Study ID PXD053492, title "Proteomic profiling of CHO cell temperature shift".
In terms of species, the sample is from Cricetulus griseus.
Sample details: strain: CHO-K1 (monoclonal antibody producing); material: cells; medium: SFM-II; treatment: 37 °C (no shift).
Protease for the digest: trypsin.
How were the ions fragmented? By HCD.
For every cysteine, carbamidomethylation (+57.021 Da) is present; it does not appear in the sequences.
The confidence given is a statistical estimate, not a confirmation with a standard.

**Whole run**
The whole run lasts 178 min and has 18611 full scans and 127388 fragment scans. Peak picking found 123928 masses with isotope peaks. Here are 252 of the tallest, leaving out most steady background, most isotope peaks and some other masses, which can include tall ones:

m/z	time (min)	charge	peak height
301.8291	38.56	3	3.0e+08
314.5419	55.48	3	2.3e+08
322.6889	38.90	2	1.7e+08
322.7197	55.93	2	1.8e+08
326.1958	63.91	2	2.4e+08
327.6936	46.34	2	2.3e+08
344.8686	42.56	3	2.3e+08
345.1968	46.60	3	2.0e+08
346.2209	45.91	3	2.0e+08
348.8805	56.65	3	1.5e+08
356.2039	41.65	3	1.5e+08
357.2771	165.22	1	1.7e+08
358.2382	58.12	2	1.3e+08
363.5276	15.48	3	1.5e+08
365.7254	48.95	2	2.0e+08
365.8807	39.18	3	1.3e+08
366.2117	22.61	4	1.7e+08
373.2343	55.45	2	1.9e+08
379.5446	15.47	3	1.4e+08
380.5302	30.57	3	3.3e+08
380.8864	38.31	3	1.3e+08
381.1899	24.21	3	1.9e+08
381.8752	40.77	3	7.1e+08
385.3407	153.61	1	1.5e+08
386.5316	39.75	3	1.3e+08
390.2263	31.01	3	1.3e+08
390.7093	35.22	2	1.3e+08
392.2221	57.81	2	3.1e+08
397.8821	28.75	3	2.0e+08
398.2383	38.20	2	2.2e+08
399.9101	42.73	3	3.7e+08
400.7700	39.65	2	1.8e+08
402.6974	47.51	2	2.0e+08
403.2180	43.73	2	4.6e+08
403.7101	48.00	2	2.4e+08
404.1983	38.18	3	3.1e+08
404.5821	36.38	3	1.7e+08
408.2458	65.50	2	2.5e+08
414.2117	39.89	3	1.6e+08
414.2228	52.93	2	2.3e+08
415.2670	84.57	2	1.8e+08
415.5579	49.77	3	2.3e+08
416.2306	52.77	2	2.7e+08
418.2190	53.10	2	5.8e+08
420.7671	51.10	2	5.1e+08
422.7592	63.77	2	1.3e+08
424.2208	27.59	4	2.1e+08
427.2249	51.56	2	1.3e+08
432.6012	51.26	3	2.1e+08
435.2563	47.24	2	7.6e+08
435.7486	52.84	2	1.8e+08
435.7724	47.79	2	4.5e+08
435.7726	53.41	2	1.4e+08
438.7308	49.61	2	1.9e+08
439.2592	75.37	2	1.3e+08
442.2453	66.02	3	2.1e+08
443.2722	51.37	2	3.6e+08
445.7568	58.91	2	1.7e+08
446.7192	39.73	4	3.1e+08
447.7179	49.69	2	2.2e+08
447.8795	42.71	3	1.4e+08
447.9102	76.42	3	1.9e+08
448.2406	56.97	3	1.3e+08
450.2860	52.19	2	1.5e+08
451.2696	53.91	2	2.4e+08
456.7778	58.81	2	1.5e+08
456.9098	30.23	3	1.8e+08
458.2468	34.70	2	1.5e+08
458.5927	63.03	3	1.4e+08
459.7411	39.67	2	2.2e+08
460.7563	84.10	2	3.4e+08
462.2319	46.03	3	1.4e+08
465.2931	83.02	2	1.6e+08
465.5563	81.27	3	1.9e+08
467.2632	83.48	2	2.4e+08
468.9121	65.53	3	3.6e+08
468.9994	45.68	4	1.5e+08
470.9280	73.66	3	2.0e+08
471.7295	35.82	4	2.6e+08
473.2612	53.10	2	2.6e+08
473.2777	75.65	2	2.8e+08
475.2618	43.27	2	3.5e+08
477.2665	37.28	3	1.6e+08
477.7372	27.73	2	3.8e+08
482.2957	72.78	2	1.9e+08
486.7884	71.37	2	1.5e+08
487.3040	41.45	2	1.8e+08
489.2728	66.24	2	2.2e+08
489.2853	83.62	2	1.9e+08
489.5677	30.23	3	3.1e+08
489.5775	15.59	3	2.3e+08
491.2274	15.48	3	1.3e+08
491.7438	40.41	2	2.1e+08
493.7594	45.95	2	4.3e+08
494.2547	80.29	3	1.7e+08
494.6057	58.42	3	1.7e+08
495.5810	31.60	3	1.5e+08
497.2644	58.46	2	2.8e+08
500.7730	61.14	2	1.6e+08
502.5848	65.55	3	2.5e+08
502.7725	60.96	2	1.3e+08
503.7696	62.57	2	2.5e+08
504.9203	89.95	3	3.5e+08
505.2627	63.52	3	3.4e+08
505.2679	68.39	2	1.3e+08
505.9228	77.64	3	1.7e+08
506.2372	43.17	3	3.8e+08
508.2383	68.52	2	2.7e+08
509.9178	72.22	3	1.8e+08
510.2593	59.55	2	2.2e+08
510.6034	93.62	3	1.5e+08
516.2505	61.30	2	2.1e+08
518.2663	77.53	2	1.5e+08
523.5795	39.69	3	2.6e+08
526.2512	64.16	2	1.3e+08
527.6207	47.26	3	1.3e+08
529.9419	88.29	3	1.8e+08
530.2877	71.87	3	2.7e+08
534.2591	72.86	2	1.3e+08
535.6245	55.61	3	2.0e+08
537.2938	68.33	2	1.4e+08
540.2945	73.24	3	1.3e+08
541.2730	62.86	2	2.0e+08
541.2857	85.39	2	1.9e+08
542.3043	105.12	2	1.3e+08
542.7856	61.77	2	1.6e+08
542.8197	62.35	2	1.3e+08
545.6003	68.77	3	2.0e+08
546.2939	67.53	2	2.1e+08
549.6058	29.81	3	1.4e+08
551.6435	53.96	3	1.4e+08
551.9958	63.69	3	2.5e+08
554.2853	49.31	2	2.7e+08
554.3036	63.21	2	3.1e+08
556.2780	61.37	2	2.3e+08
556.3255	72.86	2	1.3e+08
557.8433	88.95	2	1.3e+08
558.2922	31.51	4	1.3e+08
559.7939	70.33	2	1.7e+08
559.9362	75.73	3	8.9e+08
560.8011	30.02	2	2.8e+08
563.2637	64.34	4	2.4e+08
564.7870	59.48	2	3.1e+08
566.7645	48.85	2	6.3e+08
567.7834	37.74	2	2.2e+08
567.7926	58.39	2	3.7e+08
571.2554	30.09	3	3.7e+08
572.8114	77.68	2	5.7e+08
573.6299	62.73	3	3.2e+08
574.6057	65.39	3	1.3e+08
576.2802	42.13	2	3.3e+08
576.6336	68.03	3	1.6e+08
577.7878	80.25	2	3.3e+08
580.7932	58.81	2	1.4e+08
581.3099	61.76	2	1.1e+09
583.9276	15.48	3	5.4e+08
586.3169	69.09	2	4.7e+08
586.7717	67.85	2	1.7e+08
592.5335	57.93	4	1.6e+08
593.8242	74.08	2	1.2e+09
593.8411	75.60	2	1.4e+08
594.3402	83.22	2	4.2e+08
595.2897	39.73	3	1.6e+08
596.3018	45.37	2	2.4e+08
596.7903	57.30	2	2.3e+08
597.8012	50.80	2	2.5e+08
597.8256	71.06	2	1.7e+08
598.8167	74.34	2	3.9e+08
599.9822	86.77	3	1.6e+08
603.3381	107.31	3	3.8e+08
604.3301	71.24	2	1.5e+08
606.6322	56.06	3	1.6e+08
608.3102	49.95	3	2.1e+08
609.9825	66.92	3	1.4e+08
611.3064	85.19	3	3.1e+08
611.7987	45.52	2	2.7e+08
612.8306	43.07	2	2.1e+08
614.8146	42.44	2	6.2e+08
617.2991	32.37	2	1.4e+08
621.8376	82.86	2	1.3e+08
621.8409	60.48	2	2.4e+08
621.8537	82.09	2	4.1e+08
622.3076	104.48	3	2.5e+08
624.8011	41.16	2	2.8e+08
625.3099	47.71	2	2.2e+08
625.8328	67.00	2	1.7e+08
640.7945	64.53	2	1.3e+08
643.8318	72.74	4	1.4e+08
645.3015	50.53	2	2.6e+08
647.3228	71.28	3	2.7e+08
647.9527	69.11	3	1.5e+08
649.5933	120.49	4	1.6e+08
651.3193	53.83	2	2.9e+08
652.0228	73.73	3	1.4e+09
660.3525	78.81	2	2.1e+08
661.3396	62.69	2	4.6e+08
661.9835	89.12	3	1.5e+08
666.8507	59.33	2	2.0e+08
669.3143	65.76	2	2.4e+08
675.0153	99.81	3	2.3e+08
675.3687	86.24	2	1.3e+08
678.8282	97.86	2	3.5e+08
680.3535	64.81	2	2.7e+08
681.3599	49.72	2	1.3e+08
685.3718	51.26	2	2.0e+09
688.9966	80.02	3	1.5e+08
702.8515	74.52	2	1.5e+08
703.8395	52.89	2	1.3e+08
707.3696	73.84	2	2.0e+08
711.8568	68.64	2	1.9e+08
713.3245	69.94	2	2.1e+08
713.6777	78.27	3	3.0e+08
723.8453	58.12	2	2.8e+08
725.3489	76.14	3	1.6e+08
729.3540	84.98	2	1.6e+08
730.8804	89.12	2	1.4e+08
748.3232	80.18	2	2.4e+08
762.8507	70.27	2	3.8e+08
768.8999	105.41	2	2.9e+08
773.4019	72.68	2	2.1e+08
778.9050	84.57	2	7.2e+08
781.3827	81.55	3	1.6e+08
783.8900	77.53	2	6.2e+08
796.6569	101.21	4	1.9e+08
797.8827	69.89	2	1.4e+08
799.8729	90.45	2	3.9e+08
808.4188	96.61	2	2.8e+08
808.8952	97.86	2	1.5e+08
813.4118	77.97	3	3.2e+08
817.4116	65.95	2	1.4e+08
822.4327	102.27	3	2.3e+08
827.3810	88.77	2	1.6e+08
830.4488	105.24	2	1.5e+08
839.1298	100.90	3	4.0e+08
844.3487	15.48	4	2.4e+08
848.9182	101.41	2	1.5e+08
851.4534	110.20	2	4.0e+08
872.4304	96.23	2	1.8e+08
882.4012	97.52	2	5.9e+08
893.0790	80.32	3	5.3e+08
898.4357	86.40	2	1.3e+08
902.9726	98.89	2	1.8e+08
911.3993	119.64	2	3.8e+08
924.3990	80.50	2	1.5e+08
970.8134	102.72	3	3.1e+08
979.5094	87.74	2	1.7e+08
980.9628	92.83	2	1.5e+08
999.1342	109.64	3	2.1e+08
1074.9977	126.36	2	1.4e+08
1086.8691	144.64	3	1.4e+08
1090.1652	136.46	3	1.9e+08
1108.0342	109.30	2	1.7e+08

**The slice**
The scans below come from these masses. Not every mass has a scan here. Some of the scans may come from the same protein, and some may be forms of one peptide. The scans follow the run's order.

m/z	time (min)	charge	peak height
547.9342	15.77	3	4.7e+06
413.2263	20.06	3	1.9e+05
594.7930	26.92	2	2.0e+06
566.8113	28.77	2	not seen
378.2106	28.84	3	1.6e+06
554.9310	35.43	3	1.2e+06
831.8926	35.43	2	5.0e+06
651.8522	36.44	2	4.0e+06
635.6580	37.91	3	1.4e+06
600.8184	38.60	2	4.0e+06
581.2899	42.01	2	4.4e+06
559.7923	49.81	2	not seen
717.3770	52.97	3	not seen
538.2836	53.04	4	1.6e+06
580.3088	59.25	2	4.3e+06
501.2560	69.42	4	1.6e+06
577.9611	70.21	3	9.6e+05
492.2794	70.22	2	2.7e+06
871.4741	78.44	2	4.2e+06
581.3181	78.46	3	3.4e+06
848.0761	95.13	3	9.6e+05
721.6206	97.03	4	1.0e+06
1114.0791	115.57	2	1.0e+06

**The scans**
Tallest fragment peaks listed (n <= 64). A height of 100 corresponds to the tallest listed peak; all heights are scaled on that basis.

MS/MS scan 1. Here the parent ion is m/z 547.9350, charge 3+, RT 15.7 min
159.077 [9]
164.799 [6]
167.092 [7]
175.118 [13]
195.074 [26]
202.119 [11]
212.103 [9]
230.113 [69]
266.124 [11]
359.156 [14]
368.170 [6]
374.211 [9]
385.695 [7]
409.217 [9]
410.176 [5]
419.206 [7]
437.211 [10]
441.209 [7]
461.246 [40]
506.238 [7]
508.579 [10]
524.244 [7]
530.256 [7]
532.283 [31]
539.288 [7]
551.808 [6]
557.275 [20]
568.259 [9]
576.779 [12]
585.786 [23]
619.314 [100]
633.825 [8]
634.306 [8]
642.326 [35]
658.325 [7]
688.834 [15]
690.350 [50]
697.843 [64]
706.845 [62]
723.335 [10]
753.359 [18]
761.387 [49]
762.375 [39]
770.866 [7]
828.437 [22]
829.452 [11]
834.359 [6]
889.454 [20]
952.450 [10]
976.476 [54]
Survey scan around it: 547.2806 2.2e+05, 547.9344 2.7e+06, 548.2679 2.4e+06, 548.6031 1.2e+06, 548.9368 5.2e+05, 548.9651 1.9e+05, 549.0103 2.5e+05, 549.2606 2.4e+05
Sequence: TQELGHSQAASASAQR (near certain, 99%)
Peak assignments: 159.077 is AS internal; 175.118 is y1; 202.119 is a2; 212.103 is b2-H2O; 230.113 is b2; 359.156 is b3; 368.170 is b7-H2O++; 374.211 is y3; 410.176 is GHSQ internal; 437.211 is ELGH internal; 441.209 is b8++; 461.246 is y4; 532.283 is y5; 557.275 is y11++; 576.779 is y12-H2O++; 585.786 is y12++; 619.314 is y6; 642.326 is y13++; 690.350 is y7; 697.843 is y14-H2O++; 706.845 is y14++; 753.359 is b7; 761.387 is y8; 762.375 is y15-NH3++; 770.866 is y15++; 889.454 is y9; 952.450 is b9; 976.476 is y10

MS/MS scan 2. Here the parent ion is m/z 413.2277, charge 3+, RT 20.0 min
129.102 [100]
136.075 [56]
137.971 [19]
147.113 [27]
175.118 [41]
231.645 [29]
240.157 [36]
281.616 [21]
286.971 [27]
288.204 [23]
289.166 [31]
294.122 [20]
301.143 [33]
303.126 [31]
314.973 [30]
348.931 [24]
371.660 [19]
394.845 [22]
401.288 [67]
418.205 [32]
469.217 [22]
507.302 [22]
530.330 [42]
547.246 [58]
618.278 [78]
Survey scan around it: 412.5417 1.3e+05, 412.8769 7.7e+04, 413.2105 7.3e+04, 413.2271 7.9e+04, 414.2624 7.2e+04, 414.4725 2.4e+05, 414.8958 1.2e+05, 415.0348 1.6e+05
Sequence: KAHGLLAEENR (very likely, 90%)
Peak assignments: 175.118 is y1; 289.166 is y2; 418.205 is y3; 507.302 is b5; 547.246 is y4; 618.278 is y5

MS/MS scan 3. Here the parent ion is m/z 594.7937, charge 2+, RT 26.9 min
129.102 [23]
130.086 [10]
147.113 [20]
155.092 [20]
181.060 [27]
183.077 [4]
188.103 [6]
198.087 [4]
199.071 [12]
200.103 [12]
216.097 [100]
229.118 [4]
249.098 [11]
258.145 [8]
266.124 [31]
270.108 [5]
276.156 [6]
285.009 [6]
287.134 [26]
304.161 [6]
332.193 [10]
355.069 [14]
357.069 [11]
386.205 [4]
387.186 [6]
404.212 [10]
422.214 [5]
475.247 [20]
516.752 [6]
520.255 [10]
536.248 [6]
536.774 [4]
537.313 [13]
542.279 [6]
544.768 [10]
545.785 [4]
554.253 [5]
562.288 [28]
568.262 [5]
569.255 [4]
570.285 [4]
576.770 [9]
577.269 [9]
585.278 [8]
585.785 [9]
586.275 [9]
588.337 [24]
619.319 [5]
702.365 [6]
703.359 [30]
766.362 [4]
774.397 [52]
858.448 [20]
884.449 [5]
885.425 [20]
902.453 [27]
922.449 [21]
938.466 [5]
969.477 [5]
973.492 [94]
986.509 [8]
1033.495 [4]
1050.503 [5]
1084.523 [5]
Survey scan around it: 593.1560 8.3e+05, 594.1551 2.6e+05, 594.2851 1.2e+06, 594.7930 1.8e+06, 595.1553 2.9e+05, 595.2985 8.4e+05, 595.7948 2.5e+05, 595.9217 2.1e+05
Sequence: SQAQADLAQEK (near certain, 99%)
Peak assignments: 129.102 is y1-H2O; 130.086 is y1-NH3; 147.113 is y1; 188.103 is a2; 198.087 is b2-H2O; 199.071 is b2-NH3; 200.103 is QA internal; 216.097 is b2; 229.118 is DL internal; 258.145 is y2-H2O; 270.108 is b3-NH3; 276.156 is y2; 287.134 is b3; 386.205 is y3-H2O; 387.186 is y3-NH3; 404.212 is y3; 475.247 is y4; 542.279 is y10-H2O++; 585.785 is prec-H2O++; 588.337 is y5; 703.359 is y6; 774.397 is y7; 884.449 is y8-H2O; 885.425 is y8-NH3; 902.453 is y8; 973.492 is y9; 1084.523 is y10-NH3

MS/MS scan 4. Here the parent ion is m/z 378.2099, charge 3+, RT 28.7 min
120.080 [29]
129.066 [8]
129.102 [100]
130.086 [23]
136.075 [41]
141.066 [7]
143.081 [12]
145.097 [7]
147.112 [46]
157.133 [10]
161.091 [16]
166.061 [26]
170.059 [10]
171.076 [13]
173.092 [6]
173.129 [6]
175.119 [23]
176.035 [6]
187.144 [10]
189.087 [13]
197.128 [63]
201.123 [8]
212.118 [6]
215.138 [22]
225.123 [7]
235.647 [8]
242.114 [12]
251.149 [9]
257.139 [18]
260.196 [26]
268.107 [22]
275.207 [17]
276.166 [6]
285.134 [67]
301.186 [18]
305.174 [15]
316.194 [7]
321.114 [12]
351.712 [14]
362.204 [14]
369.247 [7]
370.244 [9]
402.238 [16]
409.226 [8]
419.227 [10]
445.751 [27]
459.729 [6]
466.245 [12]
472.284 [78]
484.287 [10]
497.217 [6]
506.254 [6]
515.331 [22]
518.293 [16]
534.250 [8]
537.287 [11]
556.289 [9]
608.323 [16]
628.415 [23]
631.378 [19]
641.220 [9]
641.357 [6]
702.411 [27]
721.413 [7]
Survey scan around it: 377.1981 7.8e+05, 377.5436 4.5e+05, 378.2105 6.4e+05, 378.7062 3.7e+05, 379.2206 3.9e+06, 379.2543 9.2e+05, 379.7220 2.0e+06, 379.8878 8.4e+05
Sequence: ELSTALQDKK (near certain, 99%)
Peak assignments: 129.102 is y1-H2O; 130.086 is y1-NH3; 147.112 is y1; 215.138 is a2; 225.123 is b2-H2O; 275.207 is y2; 316.194 is y5++; 351.712 is y6++; 402.238 is y7++; 445.751 is y8++; 518.293 is y4; 631.378 is y5; 702.411 is y6

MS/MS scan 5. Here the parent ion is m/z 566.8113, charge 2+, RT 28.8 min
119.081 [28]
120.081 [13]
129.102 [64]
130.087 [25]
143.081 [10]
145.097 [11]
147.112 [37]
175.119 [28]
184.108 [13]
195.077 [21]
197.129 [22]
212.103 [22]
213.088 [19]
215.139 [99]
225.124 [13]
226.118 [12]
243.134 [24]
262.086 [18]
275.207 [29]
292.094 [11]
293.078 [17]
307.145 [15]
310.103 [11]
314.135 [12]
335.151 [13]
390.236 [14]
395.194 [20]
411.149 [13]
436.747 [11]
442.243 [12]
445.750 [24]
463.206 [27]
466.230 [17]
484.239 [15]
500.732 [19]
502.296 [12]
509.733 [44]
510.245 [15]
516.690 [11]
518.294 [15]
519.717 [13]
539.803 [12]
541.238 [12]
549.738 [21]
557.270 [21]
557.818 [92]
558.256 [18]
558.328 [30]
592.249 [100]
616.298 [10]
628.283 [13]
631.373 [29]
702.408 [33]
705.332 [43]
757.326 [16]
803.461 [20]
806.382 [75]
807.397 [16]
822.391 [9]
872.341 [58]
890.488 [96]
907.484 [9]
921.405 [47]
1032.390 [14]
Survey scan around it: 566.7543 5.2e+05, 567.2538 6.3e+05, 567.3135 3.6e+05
Same neutral mass as scan 4, at another charge and at about the same time. The peaks in common include scan 4's y1, y2, y4, y5, y6 and y8++.
Sequence: ELSTALQDKK (near certain, 99%)
Peak assignments: 129.102 is y1-H2O; 130.087 is y1-NH3; 147.112 is y1; 215.139 is a2; 225.124 is b2-H2O; 243.134 is b2; 275.207 is y2; 390.236 is y3; 436.747 is y8-H2O++; 445.750 is y8++; 484.239 is b5-H2O; 502.296 is y9++; 518.294 is y4; 557.818 is prec-H2O++; 631.373 is y5; 702.408 is y6; 803.461 is y7; 890.488 is y8

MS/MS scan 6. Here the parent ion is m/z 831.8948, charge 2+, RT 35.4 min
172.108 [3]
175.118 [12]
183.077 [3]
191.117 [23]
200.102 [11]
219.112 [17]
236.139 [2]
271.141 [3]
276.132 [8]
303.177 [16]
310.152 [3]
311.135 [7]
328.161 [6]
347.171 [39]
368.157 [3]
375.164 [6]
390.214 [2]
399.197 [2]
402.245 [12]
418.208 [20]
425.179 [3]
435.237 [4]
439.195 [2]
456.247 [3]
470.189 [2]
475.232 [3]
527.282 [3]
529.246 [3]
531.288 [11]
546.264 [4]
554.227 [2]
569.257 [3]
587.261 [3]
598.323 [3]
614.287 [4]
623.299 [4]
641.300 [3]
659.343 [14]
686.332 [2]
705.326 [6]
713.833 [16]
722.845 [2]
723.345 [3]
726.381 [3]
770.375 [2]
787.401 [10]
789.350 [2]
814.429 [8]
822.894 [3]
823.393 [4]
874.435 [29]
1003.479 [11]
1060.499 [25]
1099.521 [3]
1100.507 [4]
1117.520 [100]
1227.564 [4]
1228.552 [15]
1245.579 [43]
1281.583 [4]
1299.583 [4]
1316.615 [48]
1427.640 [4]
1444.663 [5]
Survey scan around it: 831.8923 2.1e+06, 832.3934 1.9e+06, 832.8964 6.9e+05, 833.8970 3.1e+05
Sequence: AFQAQGGESQQEVQR (near certain, 99%)
Peak assignments: 172.108 is QA-CO internal; 175.118 is y1; 191.117 is a2; 200.102 is QA internal; 219.112 is b2; 276.132 is FQ internal; 303.177 is y2; 328.161 is QAQ internal; 347.171 is b3; 390.214 is a4; 402.245 is y3; 418.208 is b4; 475.232 is FQAQ internal; 531.288 is y4; 546.264 is b5; 614.287 is y11-H2O++; 623.299 is y11++; 659.343 is y5; 713.833 is y13-H2O++; 722.845 is y13++; 723.345 is y13++ 13C; 770.375 is y6-NH3; 787.401 is y6; 789.350 is b8; 822.894 is prec-H2O++; 823.393 is prec-H2O++ 13C; 874.435 is y7; 1003.479 is y8; 1060.499 is y9; 1117.520 is y10; 1227.564 is y11-H2O; 1228.552 is y11-NH3; 1245.579 is y11; 1299.583 is y12-NH3; 1316.615 is y12; 1427.640 is y13-NH3; 1444.663 is y13

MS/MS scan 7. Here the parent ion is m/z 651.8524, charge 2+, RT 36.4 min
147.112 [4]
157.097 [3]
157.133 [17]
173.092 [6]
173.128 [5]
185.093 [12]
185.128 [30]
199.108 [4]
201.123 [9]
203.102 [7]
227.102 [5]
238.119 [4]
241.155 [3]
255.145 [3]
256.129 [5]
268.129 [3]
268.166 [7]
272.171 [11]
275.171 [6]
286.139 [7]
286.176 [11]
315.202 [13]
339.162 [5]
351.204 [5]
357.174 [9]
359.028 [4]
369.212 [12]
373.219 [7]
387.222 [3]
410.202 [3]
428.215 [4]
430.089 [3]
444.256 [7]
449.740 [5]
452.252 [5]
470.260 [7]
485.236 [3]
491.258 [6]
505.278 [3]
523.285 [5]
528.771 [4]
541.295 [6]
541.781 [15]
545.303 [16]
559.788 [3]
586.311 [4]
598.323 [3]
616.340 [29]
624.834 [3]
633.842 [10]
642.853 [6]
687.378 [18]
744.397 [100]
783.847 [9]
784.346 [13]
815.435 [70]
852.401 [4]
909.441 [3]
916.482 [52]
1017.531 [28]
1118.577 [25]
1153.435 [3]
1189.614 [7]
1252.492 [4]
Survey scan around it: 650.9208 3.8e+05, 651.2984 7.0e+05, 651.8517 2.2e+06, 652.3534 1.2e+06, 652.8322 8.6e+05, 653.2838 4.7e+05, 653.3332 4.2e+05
Sequence: IATTTAGAATATPR (near certain, 99%)
Peak assignments: 157.133 is a2; 173.092 is AT internal; 185.093 is TT-H2O internal; 185.128 is b2; 199.108 is TP internal; 203.102 is TT internal; 255.145 is y2-NH3; 268.166 is b3-H2O; 272.171 is y2; 286.176 is b3; 369.212 is b4-H2O; 373.219 is y3; 387.222 is b4; 444.256 is y4; 449.740 is y10-H2O++; 470.260 is b5-H2O; 541.295 is b6-H2O; 545.303 is y5; 559.788 is y12++; 586.311 is y13-H2O++; 598.323 is b7-H2O; 642.853 is prec-H2O++; 744.397 is y8; 815.435 is y9; 916.482 is y10; 1017.531 is y11; 1118.577 is y12; 1189.614 is y13

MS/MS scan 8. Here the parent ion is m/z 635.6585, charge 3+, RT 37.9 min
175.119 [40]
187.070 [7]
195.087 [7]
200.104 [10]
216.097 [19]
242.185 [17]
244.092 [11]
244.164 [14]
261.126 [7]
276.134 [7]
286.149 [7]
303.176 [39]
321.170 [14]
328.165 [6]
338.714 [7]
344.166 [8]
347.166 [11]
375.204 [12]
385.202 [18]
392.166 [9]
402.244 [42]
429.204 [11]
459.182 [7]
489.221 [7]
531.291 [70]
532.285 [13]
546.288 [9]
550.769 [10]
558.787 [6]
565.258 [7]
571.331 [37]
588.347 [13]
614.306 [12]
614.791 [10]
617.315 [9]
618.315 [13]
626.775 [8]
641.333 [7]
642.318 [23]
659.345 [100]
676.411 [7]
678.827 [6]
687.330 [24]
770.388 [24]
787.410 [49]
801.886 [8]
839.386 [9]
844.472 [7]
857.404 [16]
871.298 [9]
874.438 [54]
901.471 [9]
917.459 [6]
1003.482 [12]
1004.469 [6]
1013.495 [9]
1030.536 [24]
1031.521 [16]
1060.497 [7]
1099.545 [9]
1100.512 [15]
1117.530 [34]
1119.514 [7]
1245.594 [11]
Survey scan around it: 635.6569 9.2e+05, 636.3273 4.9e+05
Sequence: LKAFQAQGGESQQEVQR with an M+1 precursor (near certain, 99%)
Peak assignments: 175.119 is y1; 187.070 is GE internal; 200.104 is QA internal; 216.097 is SQ internal; 242.185 is b2; 244.092 is GGE internal; 276.134 is FQ internal; 286.149 is y2-NH3; 303.176 is y2; 321.170 is y5-H2O++; 385.202 is y6-H2O++; 402.244 is y3; 429.204 is y7-NH3++; 531.291 is y4; 550.769 is b11-NH3++; 571.331 is b5-NH3; 588.347 is b5; 614.306 is b12-H2O++; 614.791 is b12-NH3++; 641.333 is y5-H2O; 642.318 is y5-NH3; 659.345 is y5; 678.827 is b13-NH3++; 770.388 is y6-NH3; 787.410 is y6; 844.472 is b8; 857.404 is y7-NH3; 874.438 is y7; 901.471 is b9; 1003.482 is y8; 1013.495 is b10-NH3; 1030.536 is b10; 1060.497 is y9; 1099.545 is b11-H2O; 1100.512 is y10-NH3; 1117.530 is y10; 1245.594 is y11

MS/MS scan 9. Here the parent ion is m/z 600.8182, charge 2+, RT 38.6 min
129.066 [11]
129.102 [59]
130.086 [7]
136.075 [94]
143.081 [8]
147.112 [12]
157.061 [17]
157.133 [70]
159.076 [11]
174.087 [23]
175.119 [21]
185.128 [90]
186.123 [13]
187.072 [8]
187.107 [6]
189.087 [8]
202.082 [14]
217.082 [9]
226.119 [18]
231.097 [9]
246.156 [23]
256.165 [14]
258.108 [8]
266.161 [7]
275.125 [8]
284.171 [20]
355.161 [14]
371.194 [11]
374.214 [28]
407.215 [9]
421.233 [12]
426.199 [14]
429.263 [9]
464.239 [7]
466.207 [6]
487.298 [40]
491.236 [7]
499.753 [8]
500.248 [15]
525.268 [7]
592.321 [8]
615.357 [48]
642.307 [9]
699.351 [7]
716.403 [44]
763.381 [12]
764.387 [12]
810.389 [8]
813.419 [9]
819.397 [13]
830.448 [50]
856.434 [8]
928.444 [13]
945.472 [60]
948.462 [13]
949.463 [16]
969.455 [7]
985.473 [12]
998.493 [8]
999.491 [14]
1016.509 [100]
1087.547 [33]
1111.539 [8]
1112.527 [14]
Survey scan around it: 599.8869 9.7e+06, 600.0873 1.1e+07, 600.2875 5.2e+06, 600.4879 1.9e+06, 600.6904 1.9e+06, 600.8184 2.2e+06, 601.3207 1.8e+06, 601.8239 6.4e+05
Sequence: LAADNTQLQAR (near certain, 99%)
Peak assignments: 143.081 is AA internal; 157.133 is a2; 159.076 is AD-CO internal; 175.119 is y1; 185.128 is b2; 187.072 is AD internal; 246.156 is y2; 256.165 is b3; 258.108 is AAD internal; 371.194 is b4; 374.214 is y3; 407.215 is y7-NH3++; 464.239 is y8-H2O++; 487.298 is y4; 499.753 is y9-H2O++; 500.248 is y9-NH3++; 615.357 is y5; 716.403 is y6; 813.419 is y7-NH3; 830.448 is y7; 928.444 is y8-NH3; 945.472 is y8; 998.493 is y9-H2O; 999.491 is y9-NH3; 1016.509 is y9; 1087.547 is y10

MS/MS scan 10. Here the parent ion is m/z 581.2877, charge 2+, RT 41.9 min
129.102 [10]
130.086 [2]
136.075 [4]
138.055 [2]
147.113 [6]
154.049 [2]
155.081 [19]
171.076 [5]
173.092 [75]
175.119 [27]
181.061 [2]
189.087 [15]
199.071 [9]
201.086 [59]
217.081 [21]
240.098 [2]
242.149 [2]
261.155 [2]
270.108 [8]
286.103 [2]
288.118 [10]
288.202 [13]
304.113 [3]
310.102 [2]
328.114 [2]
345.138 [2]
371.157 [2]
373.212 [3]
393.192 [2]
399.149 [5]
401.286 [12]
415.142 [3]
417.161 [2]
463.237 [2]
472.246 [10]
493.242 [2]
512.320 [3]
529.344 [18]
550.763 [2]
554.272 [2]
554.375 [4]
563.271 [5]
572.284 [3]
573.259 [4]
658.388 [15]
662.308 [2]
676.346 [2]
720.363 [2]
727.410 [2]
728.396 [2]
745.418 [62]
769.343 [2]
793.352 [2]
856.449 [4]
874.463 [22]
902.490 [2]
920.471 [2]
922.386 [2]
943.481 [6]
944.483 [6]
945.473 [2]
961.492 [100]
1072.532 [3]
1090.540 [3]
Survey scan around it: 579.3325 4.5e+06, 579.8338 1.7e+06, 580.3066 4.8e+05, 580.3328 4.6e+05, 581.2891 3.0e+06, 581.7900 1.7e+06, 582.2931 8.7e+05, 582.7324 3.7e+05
Sequence: AESESEQLIR (near certain, 99%)
Peak assignments: 173.092 is a2; 175.119 is y1; 189.087 is ES-CO internal; 199.071 is ES-H2O internal; 201.086 is b2; 217.081 is ES internal; 242.149 is QL internal; 270.108 is b3-H2O; 286.103 is SES-H2O internal; 288.118 is b3; 288.202 is y2; 304.113 is SES internal; 345.138 is SEQ internal; 373.212 is y6++; 399.149 is b4-H2O; 401.286 is y3; 417.161 is b4; 472.246 is y8-H2O++; 512.320 is y4-NH3; 529.344 is y4; 572.284 is prec-H2O++; 658.388 is y5; 727.410 is y6-H2O; 728.396 is y6-NH3; 745.418 is y6; 856.449 is y7-H2O; 874.463 is y7; 943.481 is y8-H2O; 944.483 is y8-H2O 13C; 961.492 is y8; 1072.532 is y9-H2O; 1090.540 is y9

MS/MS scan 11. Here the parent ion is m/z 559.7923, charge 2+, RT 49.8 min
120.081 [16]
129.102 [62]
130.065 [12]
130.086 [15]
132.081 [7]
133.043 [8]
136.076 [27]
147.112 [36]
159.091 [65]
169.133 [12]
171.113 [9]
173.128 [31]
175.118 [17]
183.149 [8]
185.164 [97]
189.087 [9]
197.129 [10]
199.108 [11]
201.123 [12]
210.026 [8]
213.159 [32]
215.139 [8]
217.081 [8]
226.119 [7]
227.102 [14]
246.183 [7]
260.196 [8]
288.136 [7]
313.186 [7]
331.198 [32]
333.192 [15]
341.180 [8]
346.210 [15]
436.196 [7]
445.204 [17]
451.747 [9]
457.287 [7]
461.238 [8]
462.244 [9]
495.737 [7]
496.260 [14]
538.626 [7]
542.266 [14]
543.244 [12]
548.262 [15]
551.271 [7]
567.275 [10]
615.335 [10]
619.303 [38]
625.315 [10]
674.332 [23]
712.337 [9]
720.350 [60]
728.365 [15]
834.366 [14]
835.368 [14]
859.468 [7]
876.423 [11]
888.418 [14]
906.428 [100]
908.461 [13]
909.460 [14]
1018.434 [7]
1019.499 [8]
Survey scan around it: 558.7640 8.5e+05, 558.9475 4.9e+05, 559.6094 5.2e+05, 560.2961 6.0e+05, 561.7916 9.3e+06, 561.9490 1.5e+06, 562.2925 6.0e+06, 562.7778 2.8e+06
Sequence: VIWTASDAQK (near certain, 99%)
Peak assignments: 129.102 is y1-H2O; 130.086 is y1-NH3; 147.112 is y1; 159.091 is immonium W; 185.164 is a2; 213.159 is b2; 346.210 is y3; 445.204 is y8-NH3++; 461.238 is y4; 548.262 is y5; 619.303 is y6; 720.350 is y7; 888.418 is y8-H2O; 906.428 is y8

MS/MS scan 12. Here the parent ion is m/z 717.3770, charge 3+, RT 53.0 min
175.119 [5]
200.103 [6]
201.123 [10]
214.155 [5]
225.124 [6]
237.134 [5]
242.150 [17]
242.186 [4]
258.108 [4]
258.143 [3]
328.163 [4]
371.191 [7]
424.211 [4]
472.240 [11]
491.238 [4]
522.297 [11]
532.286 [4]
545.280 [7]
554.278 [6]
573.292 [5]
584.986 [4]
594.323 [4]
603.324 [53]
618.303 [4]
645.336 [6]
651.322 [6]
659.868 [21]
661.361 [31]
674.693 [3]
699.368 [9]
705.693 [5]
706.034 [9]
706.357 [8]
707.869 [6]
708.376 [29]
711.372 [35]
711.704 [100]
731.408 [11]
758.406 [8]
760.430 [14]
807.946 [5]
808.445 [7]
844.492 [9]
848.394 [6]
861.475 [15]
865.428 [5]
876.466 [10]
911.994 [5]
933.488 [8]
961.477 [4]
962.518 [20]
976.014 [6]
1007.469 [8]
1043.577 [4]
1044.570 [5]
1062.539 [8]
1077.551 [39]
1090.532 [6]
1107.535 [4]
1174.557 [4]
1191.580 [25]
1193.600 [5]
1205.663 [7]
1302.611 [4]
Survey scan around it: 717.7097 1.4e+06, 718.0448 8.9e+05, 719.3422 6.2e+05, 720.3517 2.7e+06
Sequence: QAQAHVTELEAQLKAEQQK (near certain, 99%)
Peak assignments: 200.103 is b2; 258.143 is y2-NH3; 328.163 is b3; 424.211 is b8-H2O++; 522.297 is y9++; 545.280 is b10-H2O++; 554.278 is b10++; 618.303 is b6-NH3; 674.693 is y18+++; 699.368 is y12-NH3++; 707.869 is y12++; 711.372 is prec-H2O+++; 711.704 is prec-NH3+++; 731.408 is y6; 758.406 is y13++; 807.946 is y14++; 808.445 is y14++ 13C; 844.492 is y7; 848.394 is b8-NH3; 865.428 is b8; 876.466 is y15++; 911.994 is y16++; 961.477 is b9-NH3; 976.014 is y17++; 1043.577 is y9; 1090.532 is b10-NH3; 1107.535 is b10
Likely also present: DIKDTTVGTLSQR, 2+, precursor 717.38. Ions: 175.119 is y1; 472.240 is b4; 573.292 is b5; 661.361 is y6; 760.430 is y7; 861.475 is y8; 1077.551 is y10

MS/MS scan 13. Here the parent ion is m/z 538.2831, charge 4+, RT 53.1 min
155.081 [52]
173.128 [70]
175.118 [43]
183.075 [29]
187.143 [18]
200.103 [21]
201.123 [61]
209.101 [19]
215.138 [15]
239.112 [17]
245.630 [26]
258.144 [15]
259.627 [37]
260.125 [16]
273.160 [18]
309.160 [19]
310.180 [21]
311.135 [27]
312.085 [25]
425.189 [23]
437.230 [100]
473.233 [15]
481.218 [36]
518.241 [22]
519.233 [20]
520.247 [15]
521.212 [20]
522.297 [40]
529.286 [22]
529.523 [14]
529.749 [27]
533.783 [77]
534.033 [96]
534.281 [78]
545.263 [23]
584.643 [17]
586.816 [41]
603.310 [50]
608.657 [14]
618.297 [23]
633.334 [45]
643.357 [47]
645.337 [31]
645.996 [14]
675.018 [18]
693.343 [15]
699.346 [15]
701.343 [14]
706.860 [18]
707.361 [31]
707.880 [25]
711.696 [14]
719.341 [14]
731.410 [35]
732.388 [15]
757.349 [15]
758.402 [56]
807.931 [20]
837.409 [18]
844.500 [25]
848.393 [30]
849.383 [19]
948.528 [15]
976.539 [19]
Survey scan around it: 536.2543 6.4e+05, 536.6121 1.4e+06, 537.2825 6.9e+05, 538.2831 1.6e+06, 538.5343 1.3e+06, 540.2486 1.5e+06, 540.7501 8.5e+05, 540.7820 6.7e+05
Same neutral mass as scan 12, in a different charge state and at about the same time. Recurring here: scan 12's b2, y6, y7, y9++, y12++, y13++ and y14++.
Sequence: QAQAHVTELEAQLKAEQQK (near certain, 99%)
Peak assignments: 173.128 is VT-CO internal; 183.075 is b2-NH3; 200.103 is b2; 201.123 is VT internal; 209.101 is AH internal; 258.144 is y2-NH3; 259.627 is b5-H2O++; 309.160 is b6-H2O++; 311.135 is b3-NH3; 518.241 is b5-H2O; 519.233 is b5-NH3; 522.297 is y9++; 533.783 is prec-H2O++++; 534.033 is prec-NH3++++; 534.281 is prec-NH3++++ 13C; 545.263 is b10-H2O++; 584.643 is y15+++; 586.816 is y10++; 603.310 is y5; 618.297 is b6-NH3; 643.357 is y11++; 707.880 is y12++; 719.341 is b7-NH3; 731.410 is y6; 758.402 is y13++; 807.931 is y14++; 844.500 is y7; 848.393 is b8-NH3

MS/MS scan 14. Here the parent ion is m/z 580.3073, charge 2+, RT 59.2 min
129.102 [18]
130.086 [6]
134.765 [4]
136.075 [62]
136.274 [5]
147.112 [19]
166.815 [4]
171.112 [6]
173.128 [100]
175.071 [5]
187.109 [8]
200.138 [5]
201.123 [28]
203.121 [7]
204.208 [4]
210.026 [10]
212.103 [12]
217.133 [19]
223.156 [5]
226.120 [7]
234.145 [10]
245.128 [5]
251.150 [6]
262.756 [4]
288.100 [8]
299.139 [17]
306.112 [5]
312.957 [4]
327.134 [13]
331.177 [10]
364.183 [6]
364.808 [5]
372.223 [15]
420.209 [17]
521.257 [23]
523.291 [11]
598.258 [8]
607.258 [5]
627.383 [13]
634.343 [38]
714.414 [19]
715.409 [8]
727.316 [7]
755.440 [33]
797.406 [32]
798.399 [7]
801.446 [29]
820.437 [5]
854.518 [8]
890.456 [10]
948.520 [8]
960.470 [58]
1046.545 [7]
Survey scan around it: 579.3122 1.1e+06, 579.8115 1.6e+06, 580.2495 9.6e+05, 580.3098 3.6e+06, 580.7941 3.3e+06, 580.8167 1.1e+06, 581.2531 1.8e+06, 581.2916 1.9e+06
Sequence: GGPFSSPQAALK (very likely, 90%)
Peak assignments: 129.102 is y1-H2O; 130.086 is y1-NH3; 147.112 is y1; 212.103 is b3; 523.291 is y10++; 627.383 is y6; 714.414 is y7; 801.446 is y8; 948.520 is y9
Likely also present: SIYYITGESK, 2+, precursor 580.79. Ions: 201.123 is b2; 234.145 is y2; 420.209 is y4; 521.257 is y5; 634.343 is y6; 797.406 is y7; 798.399 is b7; 960.470 is y8

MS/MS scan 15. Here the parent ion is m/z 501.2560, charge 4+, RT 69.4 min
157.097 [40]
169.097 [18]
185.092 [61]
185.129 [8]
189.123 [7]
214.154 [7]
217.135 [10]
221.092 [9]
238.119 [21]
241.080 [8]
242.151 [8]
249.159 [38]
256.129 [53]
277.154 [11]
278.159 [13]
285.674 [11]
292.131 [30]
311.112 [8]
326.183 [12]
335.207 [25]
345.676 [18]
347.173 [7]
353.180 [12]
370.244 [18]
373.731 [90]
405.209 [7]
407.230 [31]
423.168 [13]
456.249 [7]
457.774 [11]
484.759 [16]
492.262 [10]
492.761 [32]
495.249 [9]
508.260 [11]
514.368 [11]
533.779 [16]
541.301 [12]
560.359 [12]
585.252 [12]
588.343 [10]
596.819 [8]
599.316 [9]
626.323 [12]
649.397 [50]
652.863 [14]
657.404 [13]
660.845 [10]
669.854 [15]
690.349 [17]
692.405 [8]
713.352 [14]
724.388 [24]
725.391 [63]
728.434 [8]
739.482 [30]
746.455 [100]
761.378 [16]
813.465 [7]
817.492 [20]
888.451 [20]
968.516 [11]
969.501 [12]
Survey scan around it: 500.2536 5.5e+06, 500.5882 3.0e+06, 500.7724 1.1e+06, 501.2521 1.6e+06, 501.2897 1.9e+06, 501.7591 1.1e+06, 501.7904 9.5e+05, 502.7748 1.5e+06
Sequence: YGAMIQEQLAALKGDHEK (very likely, 90%)
Peak assignments: 221.092 is b2; 292.131 is b3; 405.209 is y7-NH3++; 423.168 is b4; 484.759 is y9++; 541.301 is y10++; 585.252 is y5; 596.819 is y11-NH3++; 660.845 is y12-H2O++; 669.854 is y12++; 713.352 is y6; 968.516 is y9

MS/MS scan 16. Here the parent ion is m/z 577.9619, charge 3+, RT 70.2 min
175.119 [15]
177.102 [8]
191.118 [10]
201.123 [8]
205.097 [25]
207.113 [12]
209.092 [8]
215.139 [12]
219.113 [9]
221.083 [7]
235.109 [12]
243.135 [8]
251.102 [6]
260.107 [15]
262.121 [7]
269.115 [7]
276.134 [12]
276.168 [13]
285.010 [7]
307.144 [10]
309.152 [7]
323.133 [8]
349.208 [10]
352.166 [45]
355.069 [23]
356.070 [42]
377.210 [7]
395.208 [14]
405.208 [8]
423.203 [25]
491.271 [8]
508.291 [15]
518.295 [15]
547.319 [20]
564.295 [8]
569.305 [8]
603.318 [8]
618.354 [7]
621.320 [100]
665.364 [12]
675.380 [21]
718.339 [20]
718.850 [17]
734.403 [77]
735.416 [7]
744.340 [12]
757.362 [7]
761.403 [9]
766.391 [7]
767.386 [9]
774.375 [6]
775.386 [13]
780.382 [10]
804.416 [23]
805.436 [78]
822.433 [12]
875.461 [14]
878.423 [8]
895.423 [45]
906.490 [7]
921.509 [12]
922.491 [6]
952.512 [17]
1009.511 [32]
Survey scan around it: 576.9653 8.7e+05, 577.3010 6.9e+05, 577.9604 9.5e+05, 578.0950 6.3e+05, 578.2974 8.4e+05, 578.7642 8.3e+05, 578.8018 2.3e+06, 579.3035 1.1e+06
Sequence: ASMQPTQIAEGAGITTR (very likely, 90%)
Peak assignments: 175.119 is y1; 262.121 is a3; 276.168 is y2; 377.210 is y3; 547.319 is y5; 618.354 is y6; 675.380 is y7; 744.340 is b7; 804.416 is y8; 875.461 is y9

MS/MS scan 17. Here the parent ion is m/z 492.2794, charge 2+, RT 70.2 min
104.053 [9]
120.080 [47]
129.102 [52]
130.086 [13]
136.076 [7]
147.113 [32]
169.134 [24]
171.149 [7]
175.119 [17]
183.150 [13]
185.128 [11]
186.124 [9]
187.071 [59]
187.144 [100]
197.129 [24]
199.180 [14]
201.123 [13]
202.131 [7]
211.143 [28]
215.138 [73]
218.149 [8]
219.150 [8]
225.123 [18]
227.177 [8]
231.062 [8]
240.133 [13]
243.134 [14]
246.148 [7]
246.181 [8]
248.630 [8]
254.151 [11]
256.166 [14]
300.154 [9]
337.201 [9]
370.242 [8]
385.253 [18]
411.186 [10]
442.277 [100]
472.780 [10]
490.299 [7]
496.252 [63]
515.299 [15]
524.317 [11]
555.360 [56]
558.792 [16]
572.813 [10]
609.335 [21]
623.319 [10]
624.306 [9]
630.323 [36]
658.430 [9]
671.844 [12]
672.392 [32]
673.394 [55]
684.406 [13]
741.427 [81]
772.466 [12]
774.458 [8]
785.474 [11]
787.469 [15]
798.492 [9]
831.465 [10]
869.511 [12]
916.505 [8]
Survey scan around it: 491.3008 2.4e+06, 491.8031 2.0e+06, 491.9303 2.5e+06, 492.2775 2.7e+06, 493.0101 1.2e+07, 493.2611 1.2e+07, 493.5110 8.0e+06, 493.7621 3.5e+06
Sequence: ELGELGPLR (near certain, 99%)
Peak assignments: 175.119 is y1; 215.138 is a2; 225.123 is b2-H2O; 243.134 is b2; 300.154 is b3; 385.253 is y3; 411.186 is b4-H2O; 442.277 is y4; 555.360 is y5; 684.406 is y6; 741.427 is y7

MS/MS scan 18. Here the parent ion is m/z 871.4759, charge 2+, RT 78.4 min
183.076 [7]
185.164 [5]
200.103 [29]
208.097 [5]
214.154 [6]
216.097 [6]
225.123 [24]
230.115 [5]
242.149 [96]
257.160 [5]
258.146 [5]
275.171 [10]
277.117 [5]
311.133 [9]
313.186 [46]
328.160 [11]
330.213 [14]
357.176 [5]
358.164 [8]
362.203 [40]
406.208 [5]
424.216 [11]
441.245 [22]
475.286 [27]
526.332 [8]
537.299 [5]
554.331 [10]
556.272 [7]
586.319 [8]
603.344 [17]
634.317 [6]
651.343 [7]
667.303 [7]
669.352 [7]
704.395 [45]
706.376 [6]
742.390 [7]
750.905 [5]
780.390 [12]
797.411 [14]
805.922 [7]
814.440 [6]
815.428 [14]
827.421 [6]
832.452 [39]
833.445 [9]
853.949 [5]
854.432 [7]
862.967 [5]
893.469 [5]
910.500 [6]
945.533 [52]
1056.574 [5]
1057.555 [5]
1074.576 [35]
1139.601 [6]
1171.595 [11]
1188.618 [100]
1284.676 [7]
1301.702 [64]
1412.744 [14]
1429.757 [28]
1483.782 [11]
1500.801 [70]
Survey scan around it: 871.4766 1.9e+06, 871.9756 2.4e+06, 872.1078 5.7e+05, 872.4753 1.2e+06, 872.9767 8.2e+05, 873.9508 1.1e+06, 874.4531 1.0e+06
Sequence: LQAQLNELQTQLSQK (near certain, 99%)
Peak assignments: 200.103 is QA internal; 214.154 is a2; 216.097 is SQ internal; 225.123 is b2-NH3; 230.115 is QT internal; 242.149 is b2; 257.160 is y2-H2O; 258.146 is y2-NH3; 275.171 is y2; 313.186 is b3; 328.160 is QAQ internal; 357.176 is LNE internal; 362.203 is y3; 424.216 is b4-NH3; 441.245 is b4; 475.286 is y4; 526.332 is a5; 537.299 is b5-NH3; 554.331 is b5; 586.319 is y5-NH3; 603.344 is y5; 651.343 is b6-NH3; 704.395 is y6; 706.376 is y12-H2O++; 742.390 is y13-NH3++; 750.905 is y13++; 780.390 is b7-NH3; 797.411 is b7; 805.922 is y14-H2O++; 814.440 is y7-H2O; 815.428 is y7-NH3; 832.452 is y7; 862.967 is prec-NH3++; 893.469 is b8-NH3; 910.500 is b8; 945.533 is y8; 1056.574 is y9-H2O; 1057.555 is y9-NH3; 1074.576 is y9; 1139.601 is b10; 1171.595 is y10-NH3; 1188.618 is y10; 1284.676 is y11-NH3; 1301.702 is y11; 1412.744 is y12-NH3; 1429.757 is y12; 1483.782 is y13-NH3; 1500.801 is y13

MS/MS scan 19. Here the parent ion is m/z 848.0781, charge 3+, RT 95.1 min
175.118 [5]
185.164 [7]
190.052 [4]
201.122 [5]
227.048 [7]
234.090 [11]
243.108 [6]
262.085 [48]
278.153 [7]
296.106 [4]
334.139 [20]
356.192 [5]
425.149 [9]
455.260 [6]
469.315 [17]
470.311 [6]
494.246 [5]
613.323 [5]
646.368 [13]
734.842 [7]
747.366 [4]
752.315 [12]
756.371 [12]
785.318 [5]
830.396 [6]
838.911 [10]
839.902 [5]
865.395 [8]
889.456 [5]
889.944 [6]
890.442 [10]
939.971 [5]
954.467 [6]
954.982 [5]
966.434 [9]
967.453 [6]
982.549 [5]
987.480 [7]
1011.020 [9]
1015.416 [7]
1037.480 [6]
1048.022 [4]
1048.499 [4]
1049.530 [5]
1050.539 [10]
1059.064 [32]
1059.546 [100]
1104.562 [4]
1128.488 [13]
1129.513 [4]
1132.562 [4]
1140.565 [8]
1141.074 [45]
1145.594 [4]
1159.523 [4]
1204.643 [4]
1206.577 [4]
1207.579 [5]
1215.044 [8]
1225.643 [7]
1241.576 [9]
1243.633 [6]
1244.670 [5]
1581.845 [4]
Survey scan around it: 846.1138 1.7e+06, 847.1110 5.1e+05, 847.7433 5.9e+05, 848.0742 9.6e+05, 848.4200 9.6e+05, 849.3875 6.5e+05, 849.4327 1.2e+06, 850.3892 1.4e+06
Sequence: TCYPLESRPSLSLATITDEEMK with an M+1 precursor (very likely, 90%)
Peak assignments: 234.090 is a2; 262.085 is b2; 278.153 is y2; 425.149 is b3; 752.315 is y6; 830.396 is b15-NH3++; 838.911 is b15++; 865.395 is y7; 889.456 is y16++; 966.434 is y8; 1037.480 is y9; 1050.539 is y19-NH3++; 1059.064 is y19++; 1132.562 is b20++; 1140.565 is y20++; 1141.074 is y20++ 13C

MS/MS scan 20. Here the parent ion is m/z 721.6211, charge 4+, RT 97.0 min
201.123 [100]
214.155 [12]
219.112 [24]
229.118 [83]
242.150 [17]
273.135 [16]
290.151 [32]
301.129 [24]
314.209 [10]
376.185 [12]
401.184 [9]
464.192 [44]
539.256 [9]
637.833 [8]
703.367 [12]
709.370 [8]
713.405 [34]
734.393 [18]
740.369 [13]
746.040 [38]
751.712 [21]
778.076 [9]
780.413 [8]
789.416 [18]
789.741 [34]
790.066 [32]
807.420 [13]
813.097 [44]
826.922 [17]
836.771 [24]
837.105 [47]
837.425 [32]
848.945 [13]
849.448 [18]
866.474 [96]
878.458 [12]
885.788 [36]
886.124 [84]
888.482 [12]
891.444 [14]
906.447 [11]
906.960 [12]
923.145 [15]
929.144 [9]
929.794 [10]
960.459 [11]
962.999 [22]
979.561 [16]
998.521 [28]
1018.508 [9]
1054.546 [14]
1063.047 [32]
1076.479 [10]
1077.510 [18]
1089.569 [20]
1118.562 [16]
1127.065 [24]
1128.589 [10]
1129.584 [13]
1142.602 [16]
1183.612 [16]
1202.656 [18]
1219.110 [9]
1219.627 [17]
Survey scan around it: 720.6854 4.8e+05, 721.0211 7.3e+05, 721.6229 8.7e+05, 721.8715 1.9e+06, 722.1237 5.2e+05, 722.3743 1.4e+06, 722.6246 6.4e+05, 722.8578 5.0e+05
Sequence: VEFAALQEALDHALTEKEGKDQELAK (near certain, 99%)
Peak assignments: 201.123 is a2; 229.118 is b2; 290.151 is FAA internal; 314.209 is y3-NH3; 376.185 is b3; 637.833 is y11++; 703.367 is y6; 751.712 is y20+++; 780.413 is y14++; 789.416 is y21+++; 813.097 is y22+++; 836.771 is y23+++; 837.105 is y23+++ 13C; 848.945 is y15++; 849.448 is y15++ 13C; 885.788 is y24+++; 886.124 is y24+++ 13C; 888.482 is y8; 906.447 is y16++; 962.999 is y17++; 998.521 is b18++; 1018.508 is b19-NH3++; 1054.546 is b10-H2O; 1063.047 is y19++; 1118.562 is y20-NH3++; 1127.065 is y20++; 1128.589 is y10-NH3; 1129.584 is y10-NH3 13C; 1183.612 is y21++; 1219.110 is y22++

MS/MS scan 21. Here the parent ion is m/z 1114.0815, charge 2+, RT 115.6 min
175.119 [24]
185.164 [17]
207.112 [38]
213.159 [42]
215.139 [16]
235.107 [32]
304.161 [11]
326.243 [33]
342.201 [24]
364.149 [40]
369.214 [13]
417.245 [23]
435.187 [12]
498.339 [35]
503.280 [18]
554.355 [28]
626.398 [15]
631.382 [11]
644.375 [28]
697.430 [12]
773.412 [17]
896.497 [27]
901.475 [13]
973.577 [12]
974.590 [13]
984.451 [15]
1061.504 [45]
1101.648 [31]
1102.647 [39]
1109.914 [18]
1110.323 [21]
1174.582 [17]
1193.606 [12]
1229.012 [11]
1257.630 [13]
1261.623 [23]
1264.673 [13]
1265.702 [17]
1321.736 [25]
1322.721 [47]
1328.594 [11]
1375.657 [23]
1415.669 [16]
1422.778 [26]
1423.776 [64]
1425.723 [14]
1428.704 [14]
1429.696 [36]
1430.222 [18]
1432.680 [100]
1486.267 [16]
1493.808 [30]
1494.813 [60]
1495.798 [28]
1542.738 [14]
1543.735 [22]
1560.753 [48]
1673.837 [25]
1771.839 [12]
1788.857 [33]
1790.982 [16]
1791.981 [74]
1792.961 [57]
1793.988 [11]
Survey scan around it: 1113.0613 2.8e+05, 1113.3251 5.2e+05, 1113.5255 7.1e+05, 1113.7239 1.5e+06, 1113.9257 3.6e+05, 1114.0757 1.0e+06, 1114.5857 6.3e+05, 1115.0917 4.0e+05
Sequence: LVLLDLQGNSLCQEGGILER (very likely, 90%)
Peak assignments: 175.119 is y1; 185.164 is a2; 213.159 is b2; 304.161 is y2; 326.243 is b3; 342.201 is LLD internal; 417.245 is y3; 554.355 is b5; 644.375 is y6; 773.412 is y7; 901.475 is y8; 1061.504 is y9; 1174.582 is y10; 1261.623 is y11; 1375.657 is y12; 1415.669 is y13-NH3; 1432.680 is y13; 1542.738 is y14-H2O; 1543.735 is y14-NH3; 1560.753 is y14; 1673.837 is y15; 1771.839 is y16-NH3; 1788.857 is y16

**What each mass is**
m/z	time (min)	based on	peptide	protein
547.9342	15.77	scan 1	TQELGHSQAASASAQR	Nuclear mitotic apparatus protein 1 (A0A8C2MUW6)
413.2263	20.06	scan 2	KAHGLLAEENR	Nuclear mitotic apparatus protein 1 (A0A8C2MUW6)
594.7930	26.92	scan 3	SQAQADLAQEK	Nuclear mitotic apparatus protein 1 (A0A8C2MUW6)
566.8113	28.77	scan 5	ELSTALQDKK	Nuclear mitotic apparatus protein 1 (A0A8C2MUW6)
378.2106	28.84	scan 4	ELSTALQDKK	Nuclear mitotic apparatus protein 1 (A0A8C2MUW6)
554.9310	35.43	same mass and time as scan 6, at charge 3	AFQAQGGESQQEVQR	Nuclear mitotic apparatus protein 1 (A0A8C2MUW6)
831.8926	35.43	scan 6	AFQAQGGESQQEVQR	Nuclear mitotic apparatus protein 1 (A0A8C2MUW6)
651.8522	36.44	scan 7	IATTTAGAATATPR	Nuclear mitotic apparatus protein 1 (A0A8C2MUW6)
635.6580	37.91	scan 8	LKAFQAQGGESQQEVQR with an M+1 precursor	Nuclear mitotic apparatus protein 1 (A0A8C2MUW6)
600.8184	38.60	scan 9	LAADNTQLQAR	a variant or close relative of Nuclear mitotic apparatus protein 1 (A0A8C2MUW6)
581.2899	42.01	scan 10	AESESEQLIR	Nuclear mitotic apparatus protein 1 (A0A8C2MUW6)
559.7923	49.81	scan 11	VIWTASDAQK	Rabggta
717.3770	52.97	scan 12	QAQAHVTELEAQLKAEQQK	Nuclear mitotic apparatus protein 1 (A0A8C2MUW6)
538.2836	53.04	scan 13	QAQAHVTELEAQLKAEQQK	Nuclear mitotic apparatus protein 1 (A0A8C2MUW6)
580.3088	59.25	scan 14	GGPFSSPQAALK	Nuclear mitotic apparatus protein 1 (A0A8C2MUW6)
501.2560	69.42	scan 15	YGAMIQEQLAALKGDHEK	Nuclear mitotic apparatus protein 1 (A0A8C2MUW6)
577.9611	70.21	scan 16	ASMQPTQIAEGAGITTR	Nuclear mitotic apparatus protein 1 (A0A8C2MUW6)
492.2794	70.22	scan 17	ELGELGPLR	Nuclear mitotic apparatus protein 1 (A0A8C2MUW6)
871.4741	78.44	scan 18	LQAQLNELQTQLSQK	Nuclear mitotic apparatus protein 1 (A0A8C2MUW6)
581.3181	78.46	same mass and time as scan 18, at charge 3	LQAQLNELQTQLSQK	Nuclear mitotic apparatus protein 1 (A0A8C2MUW6)
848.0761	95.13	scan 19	TCYPLESRPSLSLATITDEEMK with an M+1 precursor	Nuclear mitotic apparatus protein 1 (A0A8C2MUW6)
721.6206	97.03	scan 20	VEFAALQEALDHALTEKEGKDQELAK	Nuclear mitotic apparatus protein 1 (A0A8C2MUW6)
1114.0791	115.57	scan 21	LVLLDLQGNSLCQEGGILER	Rabggta

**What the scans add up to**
- Scans 1, 2, 3, 4, 5, 6, 7, 8, 9, 10, 12, 13, 14, 15, 16, 17, 18, 19 and 20: 17 peptides of Nuclear mitotic apparatus protein 1 (A0A8C2MUW6) or of its close relatives.
- Scans 11 and 21: 2 peptides of Geranylgeranyl transferase type-2 subunit alpha (Rabggta, G3HDD1). These scans cover residues 320-329 and 535-554 of its 567 residues.